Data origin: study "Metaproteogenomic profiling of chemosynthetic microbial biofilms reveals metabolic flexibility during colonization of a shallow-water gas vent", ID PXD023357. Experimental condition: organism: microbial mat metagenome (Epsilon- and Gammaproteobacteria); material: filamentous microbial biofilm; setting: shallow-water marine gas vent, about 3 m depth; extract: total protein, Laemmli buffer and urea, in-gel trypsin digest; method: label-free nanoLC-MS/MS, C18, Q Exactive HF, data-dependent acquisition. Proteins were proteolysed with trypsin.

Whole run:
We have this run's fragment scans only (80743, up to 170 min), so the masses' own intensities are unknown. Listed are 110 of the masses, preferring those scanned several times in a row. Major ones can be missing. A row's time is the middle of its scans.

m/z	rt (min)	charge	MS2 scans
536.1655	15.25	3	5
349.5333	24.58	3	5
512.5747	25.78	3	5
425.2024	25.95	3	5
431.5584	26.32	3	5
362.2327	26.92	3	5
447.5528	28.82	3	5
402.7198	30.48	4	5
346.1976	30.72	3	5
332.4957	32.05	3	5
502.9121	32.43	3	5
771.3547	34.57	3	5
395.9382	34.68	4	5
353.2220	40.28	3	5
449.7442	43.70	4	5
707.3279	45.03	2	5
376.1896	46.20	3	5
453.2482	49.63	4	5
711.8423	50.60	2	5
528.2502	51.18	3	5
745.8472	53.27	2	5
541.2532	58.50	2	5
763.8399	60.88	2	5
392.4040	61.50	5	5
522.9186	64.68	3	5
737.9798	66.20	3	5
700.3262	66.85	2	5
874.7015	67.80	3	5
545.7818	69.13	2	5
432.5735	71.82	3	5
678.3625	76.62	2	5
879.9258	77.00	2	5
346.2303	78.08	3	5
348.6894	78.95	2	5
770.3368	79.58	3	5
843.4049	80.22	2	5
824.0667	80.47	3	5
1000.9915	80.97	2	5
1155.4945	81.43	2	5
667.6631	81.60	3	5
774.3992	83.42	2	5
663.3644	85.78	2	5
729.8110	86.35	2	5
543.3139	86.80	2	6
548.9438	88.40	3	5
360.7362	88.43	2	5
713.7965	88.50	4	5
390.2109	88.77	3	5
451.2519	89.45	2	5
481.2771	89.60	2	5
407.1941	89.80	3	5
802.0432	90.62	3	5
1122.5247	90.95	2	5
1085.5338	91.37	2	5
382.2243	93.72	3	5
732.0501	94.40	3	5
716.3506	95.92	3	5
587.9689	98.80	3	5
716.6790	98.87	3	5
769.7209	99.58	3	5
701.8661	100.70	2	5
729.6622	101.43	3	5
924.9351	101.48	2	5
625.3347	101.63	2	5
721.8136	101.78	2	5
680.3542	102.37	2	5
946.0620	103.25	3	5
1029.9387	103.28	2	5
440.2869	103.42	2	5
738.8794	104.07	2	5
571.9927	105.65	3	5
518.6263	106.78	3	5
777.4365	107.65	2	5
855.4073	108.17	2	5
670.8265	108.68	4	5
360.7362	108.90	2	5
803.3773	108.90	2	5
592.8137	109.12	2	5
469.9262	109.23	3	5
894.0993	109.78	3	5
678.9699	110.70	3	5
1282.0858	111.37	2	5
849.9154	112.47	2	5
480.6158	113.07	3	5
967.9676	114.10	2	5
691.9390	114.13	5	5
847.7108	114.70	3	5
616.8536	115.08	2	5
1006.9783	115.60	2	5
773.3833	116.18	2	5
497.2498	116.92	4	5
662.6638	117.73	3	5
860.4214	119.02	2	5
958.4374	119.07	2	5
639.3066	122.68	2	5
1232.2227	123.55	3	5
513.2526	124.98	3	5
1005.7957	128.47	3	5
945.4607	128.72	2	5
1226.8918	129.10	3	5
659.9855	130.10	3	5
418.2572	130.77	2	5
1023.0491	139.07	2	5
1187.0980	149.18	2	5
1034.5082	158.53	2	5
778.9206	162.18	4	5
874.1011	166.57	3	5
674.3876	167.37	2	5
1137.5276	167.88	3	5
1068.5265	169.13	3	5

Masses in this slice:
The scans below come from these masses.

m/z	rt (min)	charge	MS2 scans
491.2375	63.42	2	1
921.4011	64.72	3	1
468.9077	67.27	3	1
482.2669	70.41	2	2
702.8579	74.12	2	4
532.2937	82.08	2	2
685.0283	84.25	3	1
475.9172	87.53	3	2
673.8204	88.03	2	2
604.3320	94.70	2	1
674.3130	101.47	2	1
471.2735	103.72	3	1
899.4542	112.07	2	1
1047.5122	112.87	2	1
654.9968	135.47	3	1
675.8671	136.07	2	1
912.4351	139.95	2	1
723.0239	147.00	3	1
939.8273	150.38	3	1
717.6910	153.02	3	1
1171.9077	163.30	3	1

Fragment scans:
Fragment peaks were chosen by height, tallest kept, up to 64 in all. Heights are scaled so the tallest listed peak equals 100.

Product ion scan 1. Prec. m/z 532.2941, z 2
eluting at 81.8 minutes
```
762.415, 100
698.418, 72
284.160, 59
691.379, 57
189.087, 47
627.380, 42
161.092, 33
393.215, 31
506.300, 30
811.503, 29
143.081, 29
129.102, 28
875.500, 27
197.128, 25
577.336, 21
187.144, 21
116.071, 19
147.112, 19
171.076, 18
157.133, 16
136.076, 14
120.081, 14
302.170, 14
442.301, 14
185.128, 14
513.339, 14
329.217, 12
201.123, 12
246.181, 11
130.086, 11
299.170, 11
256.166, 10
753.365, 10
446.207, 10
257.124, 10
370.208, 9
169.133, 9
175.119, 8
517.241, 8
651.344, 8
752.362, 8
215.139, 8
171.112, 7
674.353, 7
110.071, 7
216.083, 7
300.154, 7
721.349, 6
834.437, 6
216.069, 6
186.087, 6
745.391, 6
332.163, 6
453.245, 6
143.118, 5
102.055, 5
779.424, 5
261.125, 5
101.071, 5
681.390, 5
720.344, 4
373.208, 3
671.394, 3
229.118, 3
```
Match: STIANALM[+15.9949]VK
Chance of being right: 99%
Marked peaks: 147.112 is y1; 246.181 is y2; 393.215 is y3; 506.300 is y4; 577.336 is y5; 691.379 is y6; 762.415 is y7; 875.500 is y8; 189.087 is b2; 302.170 is b3; 373.208 is b4; 129.102 is y1-H2O; 130.086 is y1-NH3; 329.217 is y3-CH4SO; 442.301 is y4-CH4SO; 513.339 is y5-CH4SO; 627.380 is y6-CH4SO; 674.353 is y6-NH3; 698.418 is y7-CH4SO; 745.391 is y7-NH3; 811.503 is y8-CH4SO; 171.076 is b2-H2O; 284.160 is b3-H2O; 161.092 is a2; 157.133 is internal-IA-CO; 185.128 is internal-IA; 186.087 is internal-AN; 187.144 is internal-TI-CO; 197.128 is internal-TI-H2O; 215.139 is internal-TI; 257.124 is internal-ANA; 261.125 is internal-LM[+15.9949]; 299.170 is internal-IAN; 332.163 is internal-ALM[+15.9949]; 370.208 is internal-IANA; 446.207 is internal-NALM[+15.9949]

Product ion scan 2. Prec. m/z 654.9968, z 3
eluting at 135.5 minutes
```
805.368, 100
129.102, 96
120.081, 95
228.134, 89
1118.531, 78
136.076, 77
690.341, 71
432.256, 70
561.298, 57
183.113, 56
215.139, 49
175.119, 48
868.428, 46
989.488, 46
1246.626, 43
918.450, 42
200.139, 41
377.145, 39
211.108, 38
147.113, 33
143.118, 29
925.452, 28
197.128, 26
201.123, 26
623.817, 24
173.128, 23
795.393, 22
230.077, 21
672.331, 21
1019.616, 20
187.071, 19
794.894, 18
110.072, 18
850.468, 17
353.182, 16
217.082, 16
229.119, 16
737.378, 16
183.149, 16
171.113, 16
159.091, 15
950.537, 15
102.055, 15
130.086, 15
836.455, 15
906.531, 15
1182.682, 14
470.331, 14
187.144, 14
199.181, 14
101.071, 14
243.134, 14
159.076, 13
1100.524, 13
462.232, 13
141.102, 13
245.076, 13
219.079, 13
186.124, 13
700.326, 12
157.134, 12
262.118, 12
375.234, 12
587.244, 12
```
Match: LNFDNIKEALDEEGSLR
Chance of being right: 99%
Marked peaks: 175.119 is y1; 375.234 is y3; 432.256 is y4; 561.298 is y5; 690.341 is y6; 805.368 is y7; 918.450 is y8; 989.488 is y9; 1118.531 is y10; 1246.626 is y11; 623.817 is y11++; 737.378 is y13++; 794.894 is y14++; 868.428 is y15++; 925.452 is y16++; 228.134 is b2; 672.331 is y6-H2O; 1100.524 is y10-H2O; 211.108 is b2-NH3; 587.244 is b5-NH3; 700.326 is b6-NH3; 200.139 is a2; 159.076 is internal-EG-CO; 173.128 is internal-SL-CO; 183.113 is internal-SL-H2O; 187.071 is internal-EG; 201.123 is internal-SL; 217.082 is internal-DE-CO; 229.119 is internal-LD; 230.077 is internal-DN; 245.076 is internal-DE; 262.118 is internal-NF; 377.145 is internal-NFD; 102.055 is imm(E); 120.081 is imm(F); 795.393 is y14++ 13C

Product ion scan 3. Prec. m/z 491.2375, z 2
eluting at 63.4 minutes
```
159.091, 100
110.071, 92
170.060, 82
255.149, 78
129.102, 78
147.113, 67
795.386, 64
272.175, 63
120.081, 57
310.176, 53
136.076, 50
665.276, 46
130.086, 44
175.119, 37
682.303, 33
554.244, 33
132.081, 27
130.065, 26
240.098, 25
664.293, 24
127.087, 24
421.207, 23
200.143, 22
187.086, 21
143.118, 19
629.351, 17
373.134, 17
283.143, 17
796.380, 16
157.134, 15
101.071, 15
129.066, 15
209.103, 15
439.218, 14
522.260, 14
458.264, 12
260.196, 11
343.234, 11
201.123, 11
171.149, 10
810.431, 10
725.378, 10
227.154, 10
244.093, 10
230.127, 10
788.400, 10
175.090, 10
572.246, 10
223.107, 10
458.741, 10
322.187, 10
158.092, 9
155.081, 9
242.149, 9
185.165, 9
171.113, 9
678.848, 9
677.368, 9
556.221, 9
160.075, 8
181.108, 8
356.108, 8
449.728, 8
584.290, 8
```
Match: WLQDEYK
Chance of being right: 98%
Marked peaks: 147.113 is y1; 310.176 is y2; 439.218 is y3; 554.244 is y4; 682.303 is y5; 795.386 is y6; 129.102 is y1-H2O; 130.086 is y1-NH3; 421.207 is y3-H2O; 664.293 is y5-H2O; 665.276 is y5-NH3; 272.175 is a2; 373.134 is internal-QDE; 101.071 is imm(Q); 136.076 is imm(Y); 159.091 is imm(W)

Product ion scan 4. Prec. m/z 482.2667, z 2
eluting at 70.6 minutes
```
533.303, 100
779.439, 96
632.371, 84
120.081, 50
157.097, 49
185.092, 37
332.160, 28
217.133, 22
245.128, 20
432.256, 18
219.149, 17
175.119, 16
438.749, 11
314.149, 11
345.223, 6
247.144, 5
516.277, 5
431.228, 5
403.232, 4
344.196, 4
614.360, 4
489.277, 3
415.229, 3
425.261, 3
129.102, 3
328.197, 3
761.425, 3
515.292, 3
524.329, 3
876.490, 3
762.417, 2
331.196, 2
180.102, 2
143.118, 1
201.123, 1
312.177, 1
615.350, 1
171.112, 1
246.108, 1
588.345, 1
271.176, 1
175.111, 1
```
Match: SPFVTSGIR
Chance of being right: 99%
Marked peaks: 175.119 is y1; 345.223 is y3; 432.256 is y4; 533.303 is y5; 632.371 is y6; 779.439 is y7; 876.490 is y8; 438.749 is y8++; 185.092 is b2; 332.160 is b3; 431.228 is b4; 271.176 is y2-NH3; 328.197 is y3-NH3; 415.229 is y4-NH3; 515.292 is y5-H2O; 516.277 is y5-NH3; 614.360 is y6-H2O; 615.350 is y6-NH3; 761.425 is y7-H2O; 762.417 is y7-NH3; 314.149 is b3-H2O; 157.097 is a2; 403.232 is a4; 143.118 is internal-GI-CO; 171.112 is internal-GI; 201.123 is internal-VT; 217.133 is internal-PF-CO; 219.149 is internal-FV-CO; 245.128 is internal-PF; 246.108 is internal-TSG; 247.144 is internal-FV; 344.196 is internal-PFV; 120.081 is imm(F)

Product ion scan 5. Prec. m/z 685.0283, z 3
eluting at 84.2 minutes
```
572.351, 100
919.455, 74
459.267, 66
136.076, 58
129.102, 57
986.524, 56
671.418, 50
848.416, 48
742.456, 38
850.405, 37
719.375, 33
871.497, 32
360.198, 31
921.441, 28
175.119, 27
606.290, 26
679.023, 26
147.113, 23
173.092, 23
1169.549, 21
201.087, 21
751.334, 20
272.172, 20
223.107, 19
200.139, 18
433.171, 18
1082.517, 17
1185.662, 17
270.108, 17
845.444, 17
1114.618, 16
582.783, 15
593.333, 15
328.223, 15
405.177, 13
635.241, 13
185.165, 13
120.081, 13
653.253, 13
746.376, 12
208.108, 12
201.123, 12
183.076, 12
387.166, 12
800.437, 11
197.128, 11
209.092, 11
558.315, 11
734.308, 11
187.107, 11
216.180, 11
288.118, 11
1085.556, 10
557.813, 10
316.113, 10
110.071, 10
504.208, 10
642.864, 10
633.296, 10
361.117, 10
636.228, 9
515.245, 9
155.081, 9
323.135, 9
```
Match: QPNNDTVVAKDEAVIVANR
Chance of being right: 99%
Marked peaks: 175.119 is y1; 360.198 is y3; 459.267 is y4; 572.351 is y5; 671.418 is y6; 742.456 is y7; 871.497 is y8; 986.524 is y9; 1114.618 is y10; 557.813 is y10++; 1185.662 is y11; 593.333 is y11++; 642.864 is y12++; 800.437 is y15++; 208.108 is b2-H2O; 209.092 is b2-NH3; 323.135 is b3-NH3; 653.253 is b6-NH3; 751.334 is b7-H2O; 850.405 is b8-H2O; 921.441 is b9-H2O; 582.783 is b11-H2O++; 679.023 is precursor-H2O+++; 173.092 is internal-EA-CO; 183.076 is internal-EA-H2O; 200.139 is internal-AK; 201.087 is internal-EA; 201.123 is internal-TV; 316.113 is internal-DEA; 558.315 is y10++ 13C

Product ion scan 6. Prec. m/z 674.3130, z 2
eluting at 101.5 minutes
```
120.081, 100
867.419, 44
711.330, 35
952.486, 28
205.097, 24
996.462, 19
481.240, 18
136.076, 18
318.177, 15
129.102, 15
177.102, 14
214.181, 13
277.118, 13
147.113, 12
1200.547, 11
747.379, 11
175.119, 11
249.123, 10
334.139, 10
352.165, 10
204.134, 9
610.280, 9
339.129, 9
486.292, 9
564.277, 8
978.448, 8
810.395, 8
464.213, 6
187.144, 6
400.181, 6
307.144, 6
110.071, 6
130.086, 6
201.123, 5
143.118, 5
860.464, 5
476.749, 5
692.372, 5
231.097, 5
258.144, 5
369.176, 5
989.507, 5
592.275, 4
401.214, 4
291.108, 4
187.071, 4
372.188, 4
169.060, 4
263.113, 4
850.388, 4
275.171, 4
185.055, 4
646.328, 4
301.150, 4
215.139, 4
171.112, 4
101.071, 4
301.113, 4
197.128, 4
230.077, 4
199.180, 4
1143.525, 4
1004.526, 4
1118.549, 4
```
Match: NN[+0.9840]EEITWVEGR
Chance of being right: 65%
Other contenders: N[+0.9840]NEEITWVEGR [20%]
Marked peaks (top candidate): 175.119 is y1; 646.328 is y5; 747.379 is y6; 860.464 is y7; 989.507 is y8; 1118.549 is y9; 230.077 is b2

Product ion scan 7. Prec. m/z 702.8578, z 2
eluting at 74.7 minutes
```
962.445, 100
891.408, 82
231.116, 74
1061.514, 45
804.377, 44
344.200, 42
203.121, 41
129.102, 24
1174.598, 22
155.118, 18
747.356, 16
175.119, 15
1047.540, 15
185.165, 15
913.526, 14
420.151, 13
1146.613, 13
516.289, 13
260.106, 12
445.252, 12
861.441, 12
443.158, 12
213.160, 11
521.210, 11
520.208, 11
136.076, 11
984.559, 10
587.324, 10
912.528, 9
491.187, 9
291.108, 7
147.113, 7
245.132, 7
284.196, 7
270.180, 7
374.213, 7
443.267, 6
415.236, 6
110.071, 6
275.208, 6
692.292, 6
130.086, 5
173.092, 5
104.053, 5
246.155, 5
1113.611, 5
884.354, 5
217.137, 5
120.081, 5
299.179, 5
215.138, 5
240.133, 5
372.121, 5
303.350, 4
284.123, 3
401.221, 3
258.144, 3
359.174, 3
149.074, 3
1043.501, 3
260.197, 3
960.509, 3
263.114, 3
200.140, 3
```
Match: VMIVASGC[+57.0215]AAAQAR
Chance of being right: 50%
Other contenders: VMLVASGC[+57.0215]AAAQAR [50%]
Marked peaks (top candidate): 175.119 is y1; 246.155 is y2; 374.213 is y3; 445.252 is y4; 516.289 is y5; 587.324 is y6; 747.356 is y7; 804.377 is y8; 891.408 is y9; 962.445 is y10; 1061.514 is y11; 1174.598 is y12; 231.116 is b2; 344.200 is b3; 443.267 is b4; 1043.501 is y11-H2O; 203.121 is a2; 185.165 is internal-IV-CO; 213.160 is internal-IV; 217.137 is internal-MI-CO; 240.133 is internal-VAS-H2O; 245.132 is internal-MI; 258.144 is internal-VAS; 284.196 is internal-IVA; 415.236 is internal-MIVA; 104.053 is imm(M)

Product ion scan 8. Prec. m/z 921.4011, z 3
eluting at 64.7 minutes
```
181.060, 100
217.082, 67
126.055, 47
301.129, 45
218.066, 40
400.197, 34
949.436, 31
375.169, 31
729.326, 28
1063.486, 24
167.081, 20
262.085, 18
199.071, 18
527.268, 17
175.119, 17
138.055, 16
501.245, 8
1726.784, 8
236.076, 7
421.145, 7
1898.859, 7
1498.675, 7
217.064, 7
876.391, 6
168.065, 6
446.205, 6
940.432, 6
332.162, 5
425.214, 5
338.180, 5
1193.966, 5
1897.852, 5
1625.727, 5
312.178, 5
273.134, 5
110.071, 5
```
Match: no reliable match

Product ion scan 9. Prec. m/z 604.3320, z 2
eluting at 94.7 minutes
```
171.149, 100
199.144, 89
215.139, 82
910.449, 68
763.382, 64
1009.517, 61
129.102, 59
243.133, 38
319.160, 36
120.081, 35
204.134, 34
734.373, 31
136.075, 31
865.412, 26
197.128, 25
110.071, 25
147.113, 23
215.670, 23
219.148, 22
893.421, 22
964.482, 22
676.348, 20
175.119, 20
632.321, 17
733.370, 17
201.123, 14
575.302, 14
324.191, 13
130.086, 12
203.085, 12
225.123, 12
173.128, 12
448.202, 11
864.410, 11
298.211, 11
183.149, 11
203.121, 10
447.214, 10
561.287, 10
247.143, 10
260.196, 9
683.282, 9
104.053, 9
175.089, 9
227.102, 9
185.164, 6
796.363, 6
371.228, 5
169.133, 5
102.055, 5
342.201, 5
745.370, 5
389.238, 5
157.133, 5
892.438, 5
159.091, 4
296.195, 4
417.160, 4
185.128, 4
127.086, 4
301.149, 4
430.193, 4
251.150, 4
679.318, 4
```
Match: VVVFSTGEELK
Chance of being right: 99%
Marked peaks: 147.113 is y1; 260.196 is y2; 389.238 is y3; 575.302 is y5; 676.348 is y6; 763.382 is y7; 910.449 is y8; 1009.517 is y9; 199.144 is b2; 298.211 is b3; 129.102 is y1-H2O; 130.086 is y1-NH3; 371.228 is y3-H2O; 745.370 is y7-H2O; 892.438 is y8-H2O; 893.421 is y8-NH3; 447.214 is y8-NH3++; 171.149 is a2; 215.139 is internal-EL-CO; 219.148 is internal-VF-CO; 225.123 is internal-EL-H2O; 243.133 is internal-EL; 247.143 is internal-VF; 417.160 is internal-TGEE; 102.055 is imm(E); 120.081 is imm(F)

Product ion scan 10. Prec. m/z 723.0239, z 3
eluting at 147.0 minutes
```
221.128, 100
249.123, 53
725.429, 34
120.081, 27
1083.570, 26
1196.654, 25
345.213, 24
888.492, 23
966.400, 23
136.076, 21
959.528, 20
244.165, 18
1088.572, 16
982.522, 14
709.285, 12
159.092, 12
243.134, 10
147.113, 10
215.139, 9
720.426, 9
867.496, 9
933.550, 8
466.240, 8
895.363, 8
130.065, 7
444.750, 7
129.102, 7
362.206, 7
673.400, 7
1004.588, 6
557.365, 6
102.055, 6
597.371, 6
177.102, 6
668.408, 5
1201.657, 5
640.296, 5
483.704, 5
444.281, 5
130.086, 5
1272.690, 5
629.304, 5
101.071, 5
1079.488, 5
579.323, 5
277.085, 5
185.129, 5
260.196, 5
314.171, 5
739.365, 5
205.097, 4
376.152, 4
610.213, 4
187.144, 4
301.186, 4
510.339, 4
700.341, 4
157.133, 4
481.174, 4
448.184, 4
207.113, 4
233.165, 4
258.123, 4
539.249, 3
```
Match: FGEM[+15.9949]EVWALEAYGASHILK
Chance of being right: 99%
Marked peaks: 147.113 is y1; 260.196 is y2; 187.144 is y3++; 510.339 is y4; 597.371 is y5; 668.408 is y6; 725.429 is y7; 888.492 is y8; 444.750 is y8++; 959.528 is y9; 1088.572 is y10; 1201.657 is y11; 1272.690 is y12; 205.097 is b2; 481.174 is b4; 610.213 is b5; 709.285 is b6; 895.363 is b7; 966.400 is b8; 1079.488 is b9; 129.102 is y1-H2O; 130.086 is y1-NH3; 177.102 is a2; 314.171 is internal-ALE; 376.152 is internal-M[+15.9949]EV; 102.055 is imm(E); 120.081 is imm(F); 136.076 is imm(Y); 159.092 is imm(W)

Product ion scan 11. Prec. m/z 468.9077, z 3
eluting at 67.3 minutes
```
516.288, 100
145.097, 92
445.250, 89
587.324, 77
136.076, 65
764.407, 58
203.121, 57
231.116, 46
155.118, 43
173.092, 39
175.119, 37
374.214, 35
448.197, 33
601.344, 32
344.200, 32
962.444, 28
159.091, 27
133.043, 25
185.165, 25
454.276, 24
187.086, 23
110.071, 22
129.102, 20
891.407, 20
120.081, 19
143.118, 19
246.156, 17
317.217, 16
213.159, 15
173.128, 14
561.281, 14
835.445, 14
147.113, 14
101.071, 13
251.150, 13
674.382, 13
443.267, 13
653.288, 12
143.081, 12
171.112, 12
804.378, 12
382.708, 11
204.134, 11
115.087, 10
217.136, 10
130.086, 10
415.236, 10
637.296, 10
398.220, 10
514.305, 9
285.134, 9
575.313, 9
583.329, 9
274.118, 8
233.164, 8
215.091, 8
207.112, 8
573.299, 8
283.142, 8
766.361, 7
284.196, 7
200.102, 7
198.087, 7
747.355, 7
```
Match: VMIVASGC[+57.0215]AAAQAR
Chance of being right: 50%
Other contenders: VMLVASGC[+57.0215]AAAQAR [50%]
Marked peaks (top candidate): 175.119 is y1; 246.156 is y2; 374.214 is y3; 445.250 is y4; 516.288 is y5; 587.324 is y6; 747.355 is y7; 804.378 is y8; 891.407 is y9; 962.444 is y10; 231.116 is b2; 344.200 is b3; 443.267 is b4; 514.305 is b5; 583.329 is b6-H2O; 203.121 is a2; 115.087 is internal-AA-CO; 143.081 is internal-AA; 143.118 is internal-VA-CO; 171.112 is internal-VA; 185.165 is internal-IV-CO; 200.102 is internal-AQ; 213.159 is internal-IV; 284.196 is internal-IVA; 415.236 is internal-MIVA; 101.071 is imm(Q); 133.043 is imm(C(cam))

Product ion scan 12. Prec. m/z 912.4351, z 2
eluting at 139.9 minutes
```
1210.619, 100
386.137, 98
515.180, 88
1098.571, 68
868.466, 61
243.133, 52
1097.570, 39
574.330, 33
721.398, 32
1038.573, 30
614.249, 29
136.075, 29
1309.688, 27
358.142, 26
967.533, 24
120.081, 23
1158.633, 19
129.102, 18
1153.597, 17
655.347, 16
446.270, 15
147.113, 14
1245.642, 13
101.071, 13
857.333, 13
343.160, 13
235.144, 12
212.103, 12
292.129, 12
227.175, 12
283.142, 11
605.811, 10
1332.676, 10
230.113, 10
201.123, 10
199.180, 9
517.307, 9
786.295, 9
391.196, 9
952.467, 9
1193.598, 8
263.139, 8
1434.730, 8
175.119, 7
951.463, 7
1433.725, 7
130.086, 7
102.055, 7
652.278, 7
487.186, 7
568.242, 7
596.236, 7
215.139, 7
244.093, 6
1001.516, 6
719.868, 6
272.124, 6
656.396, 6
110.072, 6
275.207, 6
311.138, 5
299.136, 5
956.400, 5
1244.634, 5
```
Match: C[+39.9949]ELEVGDAVFFGAGNKK
Chance of being right: 70%
Marked peaks: 147.113 is y1; 275.207 is y2; 446.270 is y4; 517.307 is y5; 574.330 is y6; 721.398 is y7; 868.466 is y8; 967.533 is y9; 1038.573 is y10; 1153.597 is y11; 1210.619 is y12; 605.811 is y12++; 1309.688 is y13; 655.347 is y13++; 719.868 is y14++; 386.137 is b3; 515.180 is b4; 614.249 is b5; 786.295 is b7; 857.333 is b8; 956.400 is b9; 129.102 is y1-H2O; 130.086 is y1-NH3; 1193.598 is y12-NH3; 596.236 is b5-H2O; 358.142 is a3; 487.186 is a4; 215.139 is internal-EL-CO; 243.133 is internal-EL; 244.093 is internal-GDA; 272.124 is internal-VGD; 343.160 is internal-VGDA; 102.055 is imm(E); 120.081 is imm(F)

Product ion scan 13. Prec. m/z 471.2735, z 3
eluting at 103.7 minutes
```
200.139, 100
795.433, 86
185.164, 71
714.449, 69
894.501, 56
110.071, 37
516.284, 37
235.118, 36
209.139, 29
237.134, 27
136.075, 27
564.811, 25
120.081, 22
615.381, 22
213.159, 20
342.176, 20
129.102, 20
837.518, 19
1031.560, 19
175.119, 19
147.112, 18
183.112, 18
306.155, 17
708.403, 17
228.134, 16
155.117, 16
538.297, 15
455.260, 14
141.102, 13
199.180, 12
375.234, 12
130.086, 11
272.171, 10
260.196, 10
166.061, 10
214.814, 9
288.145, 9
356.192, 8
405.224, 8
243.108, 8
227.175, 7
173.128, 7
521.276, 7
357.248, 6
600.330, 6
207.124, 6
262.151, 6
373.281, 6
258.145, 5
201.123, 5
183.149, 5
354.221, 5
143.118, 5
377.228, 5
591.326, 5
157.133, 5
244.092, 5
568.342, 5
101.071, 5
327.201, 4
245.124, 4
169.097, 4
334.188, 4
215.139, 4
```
Match: IVAPHVSGIYLSR
Chance of being right: 50%
Other contenders: LVAPHVSGIYLSR [50%]
Marked peaks (top candidate): 175.119 is y1; 262.151 is y2; 375.234 is y3; 538.297 is y4; 708.403 is y6; 795.433 is y7; 894.501 is y8; 1031.560 is y9; 516.284 is y9++; 564.811 is y10++; 600.330 is y11++; 213.159 is b2; 245.124 is y2-NH3; 521.276 is y4-NH3; 591.326 is y11-H2O++; 185.164 is a2; 141.102 is internal-AP-CO; 169.097 is internal-AP; 173.128 is internal-LS-CO; 183.112 is internal-LS-H2O; 201.123 is internal-LS; 207.124 is internal-PH-CO; 209.139 is internal-HV-CO; 235.118 is internal-PH; 237.134 is internal-HV; 258.145 is internal-SGI; 306.155 is internal-APH; 334.188 is internal-PHV; 405.224 is internal-VAPH; 110.071 is imm(H); 136.075 is imm(Y)

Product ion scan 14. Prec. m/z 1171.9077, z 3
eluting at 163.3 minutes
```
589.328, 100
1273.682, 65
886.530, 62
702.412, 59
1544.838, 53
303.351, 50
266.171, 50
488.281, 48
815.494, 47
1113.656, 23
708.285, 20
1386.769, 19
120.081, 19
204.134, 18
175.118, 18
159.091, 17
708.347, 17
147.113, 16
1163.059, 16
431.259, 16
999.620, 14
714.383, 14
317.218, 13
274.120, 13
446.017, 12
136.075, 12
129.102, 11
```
Match: AMSAWTMGVNQSTMGTDTVSAIC[+57.0215]NLALITGNLGK
Chance of being right: 90%
Marked peaks: 147.113 is y1; 204.134 is y2; 317.218 is y3; 431.259 is y4; 488.281 is y5; 589.328 is y6; 702.412 is y7; 815.494 is y8; 886.530 is y9; 999.620 is y10; 1113.656 is y11; 1273.682 is y12; 1386.769 is y13; 1544.838 is y15; 129.102 is y1-H2O; 274.120 is internal-IC[+57.0215]; 159.091 is imm(W)

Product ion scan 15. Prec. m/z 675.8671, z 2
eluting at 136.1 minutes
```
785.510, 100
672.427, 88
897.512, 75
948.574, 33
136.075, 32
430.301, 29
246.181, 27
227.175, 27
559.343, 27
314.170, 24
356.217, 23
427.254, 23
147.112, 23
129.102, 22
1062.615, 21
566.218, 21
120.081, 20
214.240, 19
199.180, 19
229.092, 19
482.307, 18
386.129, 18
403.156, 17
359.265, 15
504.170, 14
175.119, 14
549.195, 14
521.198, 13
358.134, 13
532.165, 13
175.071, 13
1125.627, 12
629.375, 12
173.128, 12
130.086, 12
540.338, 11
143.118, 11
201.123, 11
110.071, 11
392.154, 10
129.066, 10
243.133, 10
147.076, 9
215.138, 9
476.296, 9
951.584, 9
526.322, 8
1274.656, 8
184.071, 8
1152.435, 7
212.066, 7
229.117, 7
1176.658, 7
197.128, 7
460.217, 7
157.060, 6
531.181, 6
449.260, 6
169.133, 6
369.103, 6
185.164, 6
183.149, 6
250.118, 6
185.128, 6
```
Match: SSNNYILEALVK
Chance of being right: 99%
Marked peaks: 147.112 is y1; 246.181 is y2; 359.265 is y3; 430.301 is y4; 559.343 is y5; 672.427 is y6; 785.510 is y7; 948.574 is y8; 1062.615 is y9; 1176.658 is y10; 175.071 is b2; 403.156 is b4; 566.218 is b5; 129.102 is y1-H2O; 130.086 is y1-NH3; 157.060 is b2-H2O; 386.129 is b4-NH3; 549.195 is b5-NH3; 147.076 is a2; 185.128 is internal-AL; 199.180 is internal-IL-CO; 215.138 is internal-LE-CO; 227.175 is internal-IL; 229.092 is internal-NN; 243.133 is internal-LE; 314.170 is internal-LEA; 356.217 is internal-ILE; 392.154 is internal-NNY; 427.254 is internal-ILEA; 136.075 is imm(Y)

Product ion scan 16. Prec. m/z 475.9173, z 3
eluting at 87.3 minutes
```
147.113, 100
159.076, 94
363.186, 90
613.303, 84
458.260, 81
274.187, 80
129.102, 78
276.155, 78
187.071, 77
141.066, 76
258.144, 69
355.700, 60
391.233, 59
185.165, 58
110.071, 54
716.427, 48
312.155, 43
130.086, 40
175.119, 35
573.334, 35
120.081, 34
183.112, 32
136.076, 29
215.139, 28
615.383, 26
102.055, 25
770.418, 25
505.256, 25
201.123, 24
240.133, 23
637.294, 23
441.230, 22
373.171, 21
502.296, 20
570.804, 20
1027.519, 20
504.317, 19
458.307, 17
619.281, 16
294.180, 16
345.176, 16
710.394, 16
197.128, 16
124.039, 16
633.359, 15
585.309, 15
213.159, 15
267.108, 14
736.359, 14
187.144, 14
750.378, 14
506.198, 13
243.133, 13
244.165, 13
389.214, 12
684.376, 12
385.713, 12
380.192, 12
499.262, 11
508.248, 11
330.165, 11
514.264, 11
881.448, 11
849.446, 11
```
Match: unassigned

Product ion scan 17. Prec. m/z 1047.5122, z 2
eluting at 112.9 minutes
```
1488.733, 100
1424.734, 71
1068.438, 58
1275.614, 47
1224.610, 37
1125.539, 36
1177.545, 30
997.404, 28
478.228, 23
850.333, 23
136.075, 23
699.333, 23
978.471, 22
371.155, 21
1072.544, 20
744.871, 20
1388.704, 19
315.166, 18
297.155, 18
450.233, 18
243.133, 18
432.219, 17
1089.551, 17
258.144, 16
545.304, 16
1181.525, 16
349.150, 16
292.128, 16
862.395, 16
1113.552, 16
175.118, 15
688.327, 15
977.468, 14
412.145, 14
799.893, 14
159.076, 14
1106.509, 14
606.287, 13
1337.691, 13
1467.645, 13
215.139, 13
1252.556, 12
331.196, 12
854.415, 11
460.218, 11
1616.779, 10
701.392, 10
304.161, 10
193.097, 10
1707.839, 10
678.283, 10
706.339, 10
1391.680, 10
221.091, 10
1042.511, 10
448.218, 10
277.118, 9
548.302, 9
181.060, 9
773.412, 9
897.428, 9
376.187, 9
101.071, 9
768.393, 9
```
Match: SAVGYQPTLAEEM[+15.9949]GVLQER
Chance of being right: 99%
Marked peaks: 175.118 is y1; 304.161 is y2; 432.219 is y3; 545.304 is y4; 701.392 is y6; 977.468 is y8; 1106.509 is y9; 1177.545 is y10; 1391.680 is y12; 1488.733 is y13; 744.871 is y13++; 1616.779 is y14; 159.076 is b2; 258.144 is b3; 315.166 is b4; 478.228 is b5; 606.287 is b6; 1042.511 is y9-CH4SO; 1113.552 is y10-CH4SO; 1424.734 is y13-CH4SO; 799.893 is y14-H2O++; 297.155 is b4-H2O; 460.218 is b5-H2O; 450.233 is a5; 349.150 is internal-GYQ; 448.218 is internal-VGYQ; 101.071 is imm(Q); 136.075 is imm(Y)

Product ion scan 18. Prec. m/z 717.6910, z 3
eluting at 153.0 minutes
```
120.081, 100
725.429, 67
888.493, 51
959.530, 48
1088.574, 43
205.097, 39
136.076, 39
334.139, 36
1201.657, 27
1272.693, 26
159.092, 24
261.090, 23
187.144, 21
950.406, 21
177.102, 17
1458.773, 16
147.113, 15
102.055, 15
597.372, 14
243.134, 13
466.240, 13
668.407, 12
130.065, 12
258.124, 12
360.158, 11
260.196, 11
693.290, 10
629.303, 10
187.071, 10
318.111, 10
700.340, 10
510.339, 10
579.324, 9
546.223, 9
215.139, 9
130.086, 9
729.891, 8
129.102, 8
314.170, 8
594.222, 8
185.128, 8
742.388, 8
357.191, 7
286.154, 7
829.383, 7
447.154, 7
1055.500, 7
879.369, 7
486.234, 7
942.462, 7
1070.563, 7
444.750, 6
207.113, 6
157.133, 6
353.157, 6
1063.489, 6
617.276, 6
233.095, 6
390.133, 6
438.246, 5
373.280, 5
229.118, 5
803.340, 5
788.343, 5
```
Compared with scan 10, this peptide measures about 16.00 Da lighter. Shared peaks include scan 10's y6, y7, y8, y8++, y9, y10, y11 and y12. Moved by the same mass: scan 10's b5 to 594.222, b6 to 693.290, b7 to 879.369, b8 to 950.406, b9 to 1063.489.
Match: FGEMEVWALEAYGASHILK
Chance of being right: 99%
Marked peaks: 147.113 is y1; 260.196 is y2; 373.280 is y3; 187.144 is y3++; 510.339 is y4; 597.372 is y5; 668.407 is y6; 725.429 is y7; 888.493 is y8; 444.750 is y8++; 959.530 is y9; 1088.574 is y10; 1201.657 is y11; 1272.693 is y12; 1458.773 is y13; 729.891 is y13++; 205.097 is b2; 334.139 is b3; 594.222 is b5; 693.290 is b6; 879.369 is b7; 950.406 is b8; 1063.489 is b9; 129.102 is y1-H2O; 130.086 is y1-NH3; 1070.563 is y10-H2O; 177.102 is a2; 157.133 is internal-AL-CO; 185.128 is internal-AL; 187.071 is internal-GE; 215.139 is internal-LE-CO; 229.118 is internal-EV; 233.095 is internal-EM-CO; 243.134 is internal-LE; 258.124 is internal-WA; 261.090 is internal-EM; 286.154 is internal-VW; 314.170 is internal-ALE; 318.111 is internal-GEM; 353.157 is internal-GASH; 357.191 is internal-VWA; 360.158 is internal-MEV; 390.133 is internal-EME; 447.154 is internal-GEME; 486.234 is internal-EVWA; 102.055 is imm(E); 120.081 is imm(F); 136.076 is imm(Y); 159.092 is imm(W)

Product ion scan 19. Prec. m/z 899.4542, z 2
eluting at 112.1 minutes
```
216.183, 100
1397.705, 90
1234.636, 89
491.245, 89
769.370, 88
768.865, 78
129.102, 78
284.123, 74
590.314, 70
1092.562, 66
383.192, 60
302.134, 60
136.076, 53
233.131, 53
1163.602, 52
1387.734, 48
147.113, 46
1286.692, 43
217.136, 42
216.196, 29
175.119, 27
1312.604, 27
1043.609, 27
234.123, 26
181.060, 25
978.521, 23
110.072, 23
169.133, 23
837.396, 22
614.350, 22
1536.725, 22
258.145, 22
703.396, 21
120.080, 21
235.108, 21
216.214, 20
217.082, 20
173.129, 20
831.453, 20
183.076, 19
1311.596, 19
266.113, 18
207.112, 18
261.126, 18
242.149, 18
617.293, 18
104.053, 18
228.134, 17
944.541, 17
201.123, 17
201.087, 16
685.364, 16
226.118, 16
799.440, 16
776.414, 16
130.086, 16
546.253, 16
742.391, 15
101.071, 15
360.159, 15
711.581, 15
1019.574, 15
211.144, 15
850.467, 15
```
Match: EATVYAANQFIVSQEK
Chance of being right: 99%
Marked peaks: 147.113 is y1; 491.245 is y4; 590.314 is y5; 703.396 is y6; 850.467 is y7; 978.521 is y8; 1092.562 is y9; 1163.602 is y10; 1234.636 is y11; 1397.705 is y12; 201.087 is b2; 302.134 is b3; 129.102 is y1-H2O; 130.086 is y1-NH3; 258.145 is y2-H2O; 183.076 is b2-H2O; 284.123 is b3-H2O; 383.192 is b4-H2O; 546.253 is b5-H2O; 617.293 is b6-H2O; 173.129 is internal-TV-CO; 201.123 is internal-TV; 207.112 is internal-YA-CO; 235.108 is internal-YA; 101.071 is imm(Q); 120.080 is imm(F); 136.076 is imm(Y)

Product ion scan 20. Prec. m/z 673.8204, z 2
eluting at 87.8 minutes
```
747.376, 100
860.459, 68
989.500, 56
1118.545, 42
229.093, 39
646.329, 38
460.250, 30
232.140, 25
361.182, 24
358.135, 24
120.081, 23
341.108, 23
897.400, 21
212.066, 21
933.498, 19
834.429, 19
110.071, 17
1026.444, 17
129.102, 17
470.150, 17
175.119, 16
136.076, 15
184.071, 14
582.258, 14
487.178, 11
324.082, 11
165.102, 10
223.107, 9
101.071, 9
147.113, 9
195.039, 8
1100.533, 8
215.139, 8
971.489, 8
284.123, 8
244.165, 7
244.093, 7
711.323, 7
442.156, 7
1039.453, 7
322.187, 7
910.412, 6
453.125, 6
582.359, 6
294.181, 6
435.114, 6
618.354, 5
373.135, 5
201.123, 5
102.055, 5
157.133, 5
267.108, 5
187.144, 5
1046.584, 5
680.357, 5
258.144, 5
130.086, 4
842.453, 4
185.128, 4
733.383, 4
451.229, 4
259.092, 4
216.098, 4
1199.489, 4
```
Match: NNEEITWVEGR
Chance of being right: 99%
Marked peaks: 175.119 is y1; 232.140 is y2; 361.182 is y3; 460.250 is y4; 646.329 is y5; 747.376 is y6; 860.459 is y7; 989.500 is y8; 1118.545 is y9; 229.093 is b2; 358.135 is b3; 487.178 is b4; 842.453 is y7-H2O; 971.489 is y8-H2O; 1100.533 is y9-H2O; 212.066 is b2-NH3; 341.108 is b3-NH3; 470.150 is b4-NH3; 187.144 is internal-IT-CO; 215.139 is internal-IT; 216.098 is internal-NE-CO; 244.093 is internal-NE; 259.092 is internal-EE; 373.135 is internal-NEE; 102.055 is imm(E)

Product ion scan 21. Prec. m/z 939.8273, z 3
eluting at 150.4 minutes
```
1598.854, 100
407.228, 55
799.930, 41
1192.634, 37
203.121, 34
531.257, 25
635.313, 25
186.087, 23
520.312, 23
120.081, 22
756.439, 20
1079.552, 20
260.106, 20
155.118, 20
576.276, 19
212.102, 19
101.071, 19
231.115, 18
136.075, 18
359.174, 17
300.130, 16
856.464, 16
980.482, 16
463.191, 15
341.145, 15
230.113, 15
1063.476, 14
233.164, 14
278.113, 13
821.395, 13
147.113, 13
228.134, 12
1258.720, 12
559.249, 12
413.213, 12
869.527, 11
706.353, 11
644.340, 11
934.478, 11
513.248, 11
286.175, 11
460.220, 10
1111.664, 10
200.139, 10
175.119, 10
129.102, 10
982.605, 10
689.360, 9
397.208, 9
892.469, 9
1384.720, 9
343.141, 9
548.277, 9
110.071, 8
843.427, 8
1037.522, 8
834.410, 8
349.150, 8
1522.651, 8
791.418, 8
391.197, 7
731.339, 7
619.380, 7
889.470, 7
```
Match: VMQTALYNANIPNEFEILHVLPYK
Chance of being right: 99%
Marked peaks: 147.113 is y1; 407.228 is y3; 520.312 is y4; 619.380 is y5; 756.439 is y6; 869.527 is y7; 982.605 is y8; 1258.720 is y10; 1598.854 is y13; 799.930 is y13++; 231.115 is b2; 359.174 is b3; 460.220 is b4; 531.257 is b5; 644.340 is b6; 129.102 is y1-H2O; 791.418 is y13-NH3++; 513.248 is b5-H2O; 203.121 is a2; 186.087 is internal-NA; 200.139 is internal-NI-CO; 212.102 is internal-PN; 228.134 is internal-NI; 230.113 is internal-QT; 260.106 is internal-MQ; 278.113 is internal-YN; 286.175 is internal-TAL; 300.130 is internal-NAN; 341.145 is internal-PNE; 349.150 is internal-YNA; 391.197 is internal-LYN; 413.213 is internal-NANI; 463.191 is internal-YNAN; 101.071 is imm(Q); 110.071 is imm(H); 120.081 is imm(F); 136.075 is imm(Y)

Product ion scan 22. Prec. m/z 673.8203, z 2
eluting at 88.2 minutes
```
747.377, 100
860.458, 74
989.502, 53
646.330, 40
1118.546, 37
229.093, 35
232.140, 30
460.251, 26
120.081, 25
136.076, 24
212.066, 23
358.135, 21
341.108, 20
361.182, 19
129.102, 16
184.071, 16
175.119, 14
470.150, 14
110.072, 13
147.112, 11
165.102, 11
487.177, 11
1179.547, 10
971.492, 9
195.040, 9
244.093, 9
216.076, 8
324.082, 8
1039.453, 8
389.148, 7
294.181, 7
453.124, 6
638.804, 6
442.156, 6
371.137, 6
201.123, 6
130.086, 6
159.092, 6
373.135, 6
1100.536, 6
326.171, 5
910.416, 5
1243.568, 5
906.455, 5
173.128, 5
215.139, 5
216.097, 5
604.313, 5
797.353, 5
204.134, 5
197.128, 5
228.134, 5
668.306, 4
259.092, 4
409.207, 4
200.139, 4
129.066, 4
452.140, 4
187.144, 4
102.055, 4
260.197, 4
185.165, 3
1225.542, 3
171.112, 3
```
The same precursor as scan 20 and at about the same time. Recurring here: that scan's y2, y3, y4, y5, y6, y7, y8 and y9.
Match: NNEEITWVEGR
Chance of being right: 99%
Marked peaks: 175.119 is y1; 232.140 is y2; 361.182 is y3; 460.251 is y4; 646.330 is y5; 747.377 is y6; 860.458 is y7; 989.502 is y8; 1118.546 is y9; 229.093 is b2; 358.135 is b3; 487.177 is b4; 971.492 is y8-H2O; 1100.536 is y9-H2O; 212.066 is b2-NH3; 341.108 is b3-NH3; 470.150 is b4-NH3; 187.144 is internal-IT-CO; 197.128 is internal-IT-H2O; 215.139 is internal-IT; 216.097 is internal-NE-CO; 244.093 is internal-NE; 259.092 is internal-EE; 373.135 is internal-NEE; 102.055 is imm(E); 159.092 is imm(W)

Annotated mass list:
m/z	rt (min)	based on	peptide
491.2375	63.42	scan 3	WLQDEYK
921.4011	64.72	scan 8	no label
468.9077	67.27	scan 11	VMIVASGC[+57.0215]AAAQAR (I or L uncertain)
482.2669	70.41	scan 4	SPFVTSGIR
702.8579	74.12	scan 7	VMIVASGC[+57.0215]AAAQAR (I or L uncertain)
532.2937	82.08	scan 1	STIANALM[+15.9949]VK
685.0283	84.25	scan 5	QPNNDTVVAKDEAVIVANR
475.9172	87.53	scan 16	no label
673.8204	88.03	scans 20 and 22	NNEEITWVEGR
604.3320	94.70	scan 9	VVVFSTGEELK
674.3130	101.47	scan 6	NN[+0.9840]EEITWVEGR (site uncertain)
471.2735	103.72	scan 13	IVAPHVSGIYLSR (I or L uncertain)
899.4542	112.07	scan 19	EATVYAANQFIVSQEK
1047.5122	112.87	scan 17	SAVGYQPTLAEEM[+15.9949]GVLQER
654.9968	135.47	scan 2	LNFDNIKEALDEEGSLR
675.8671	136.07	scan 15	SSNNYILEALVK
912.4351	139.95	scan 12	C[+39.9949]ELEVGDAVFFGAGNKK (uncertain)
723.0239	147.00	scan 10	FGEM[+15.9949]EVWALEAYGASHILK
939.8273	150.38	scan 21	VMQTALYNANIPNEFEILHVLPYK
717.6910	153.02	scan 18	FGEMEVWALEAYGASHILK
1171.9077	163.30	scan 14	AMSAWTMGVNQSTMGTDTVSAIC[+57.0215]NLALITGNLGK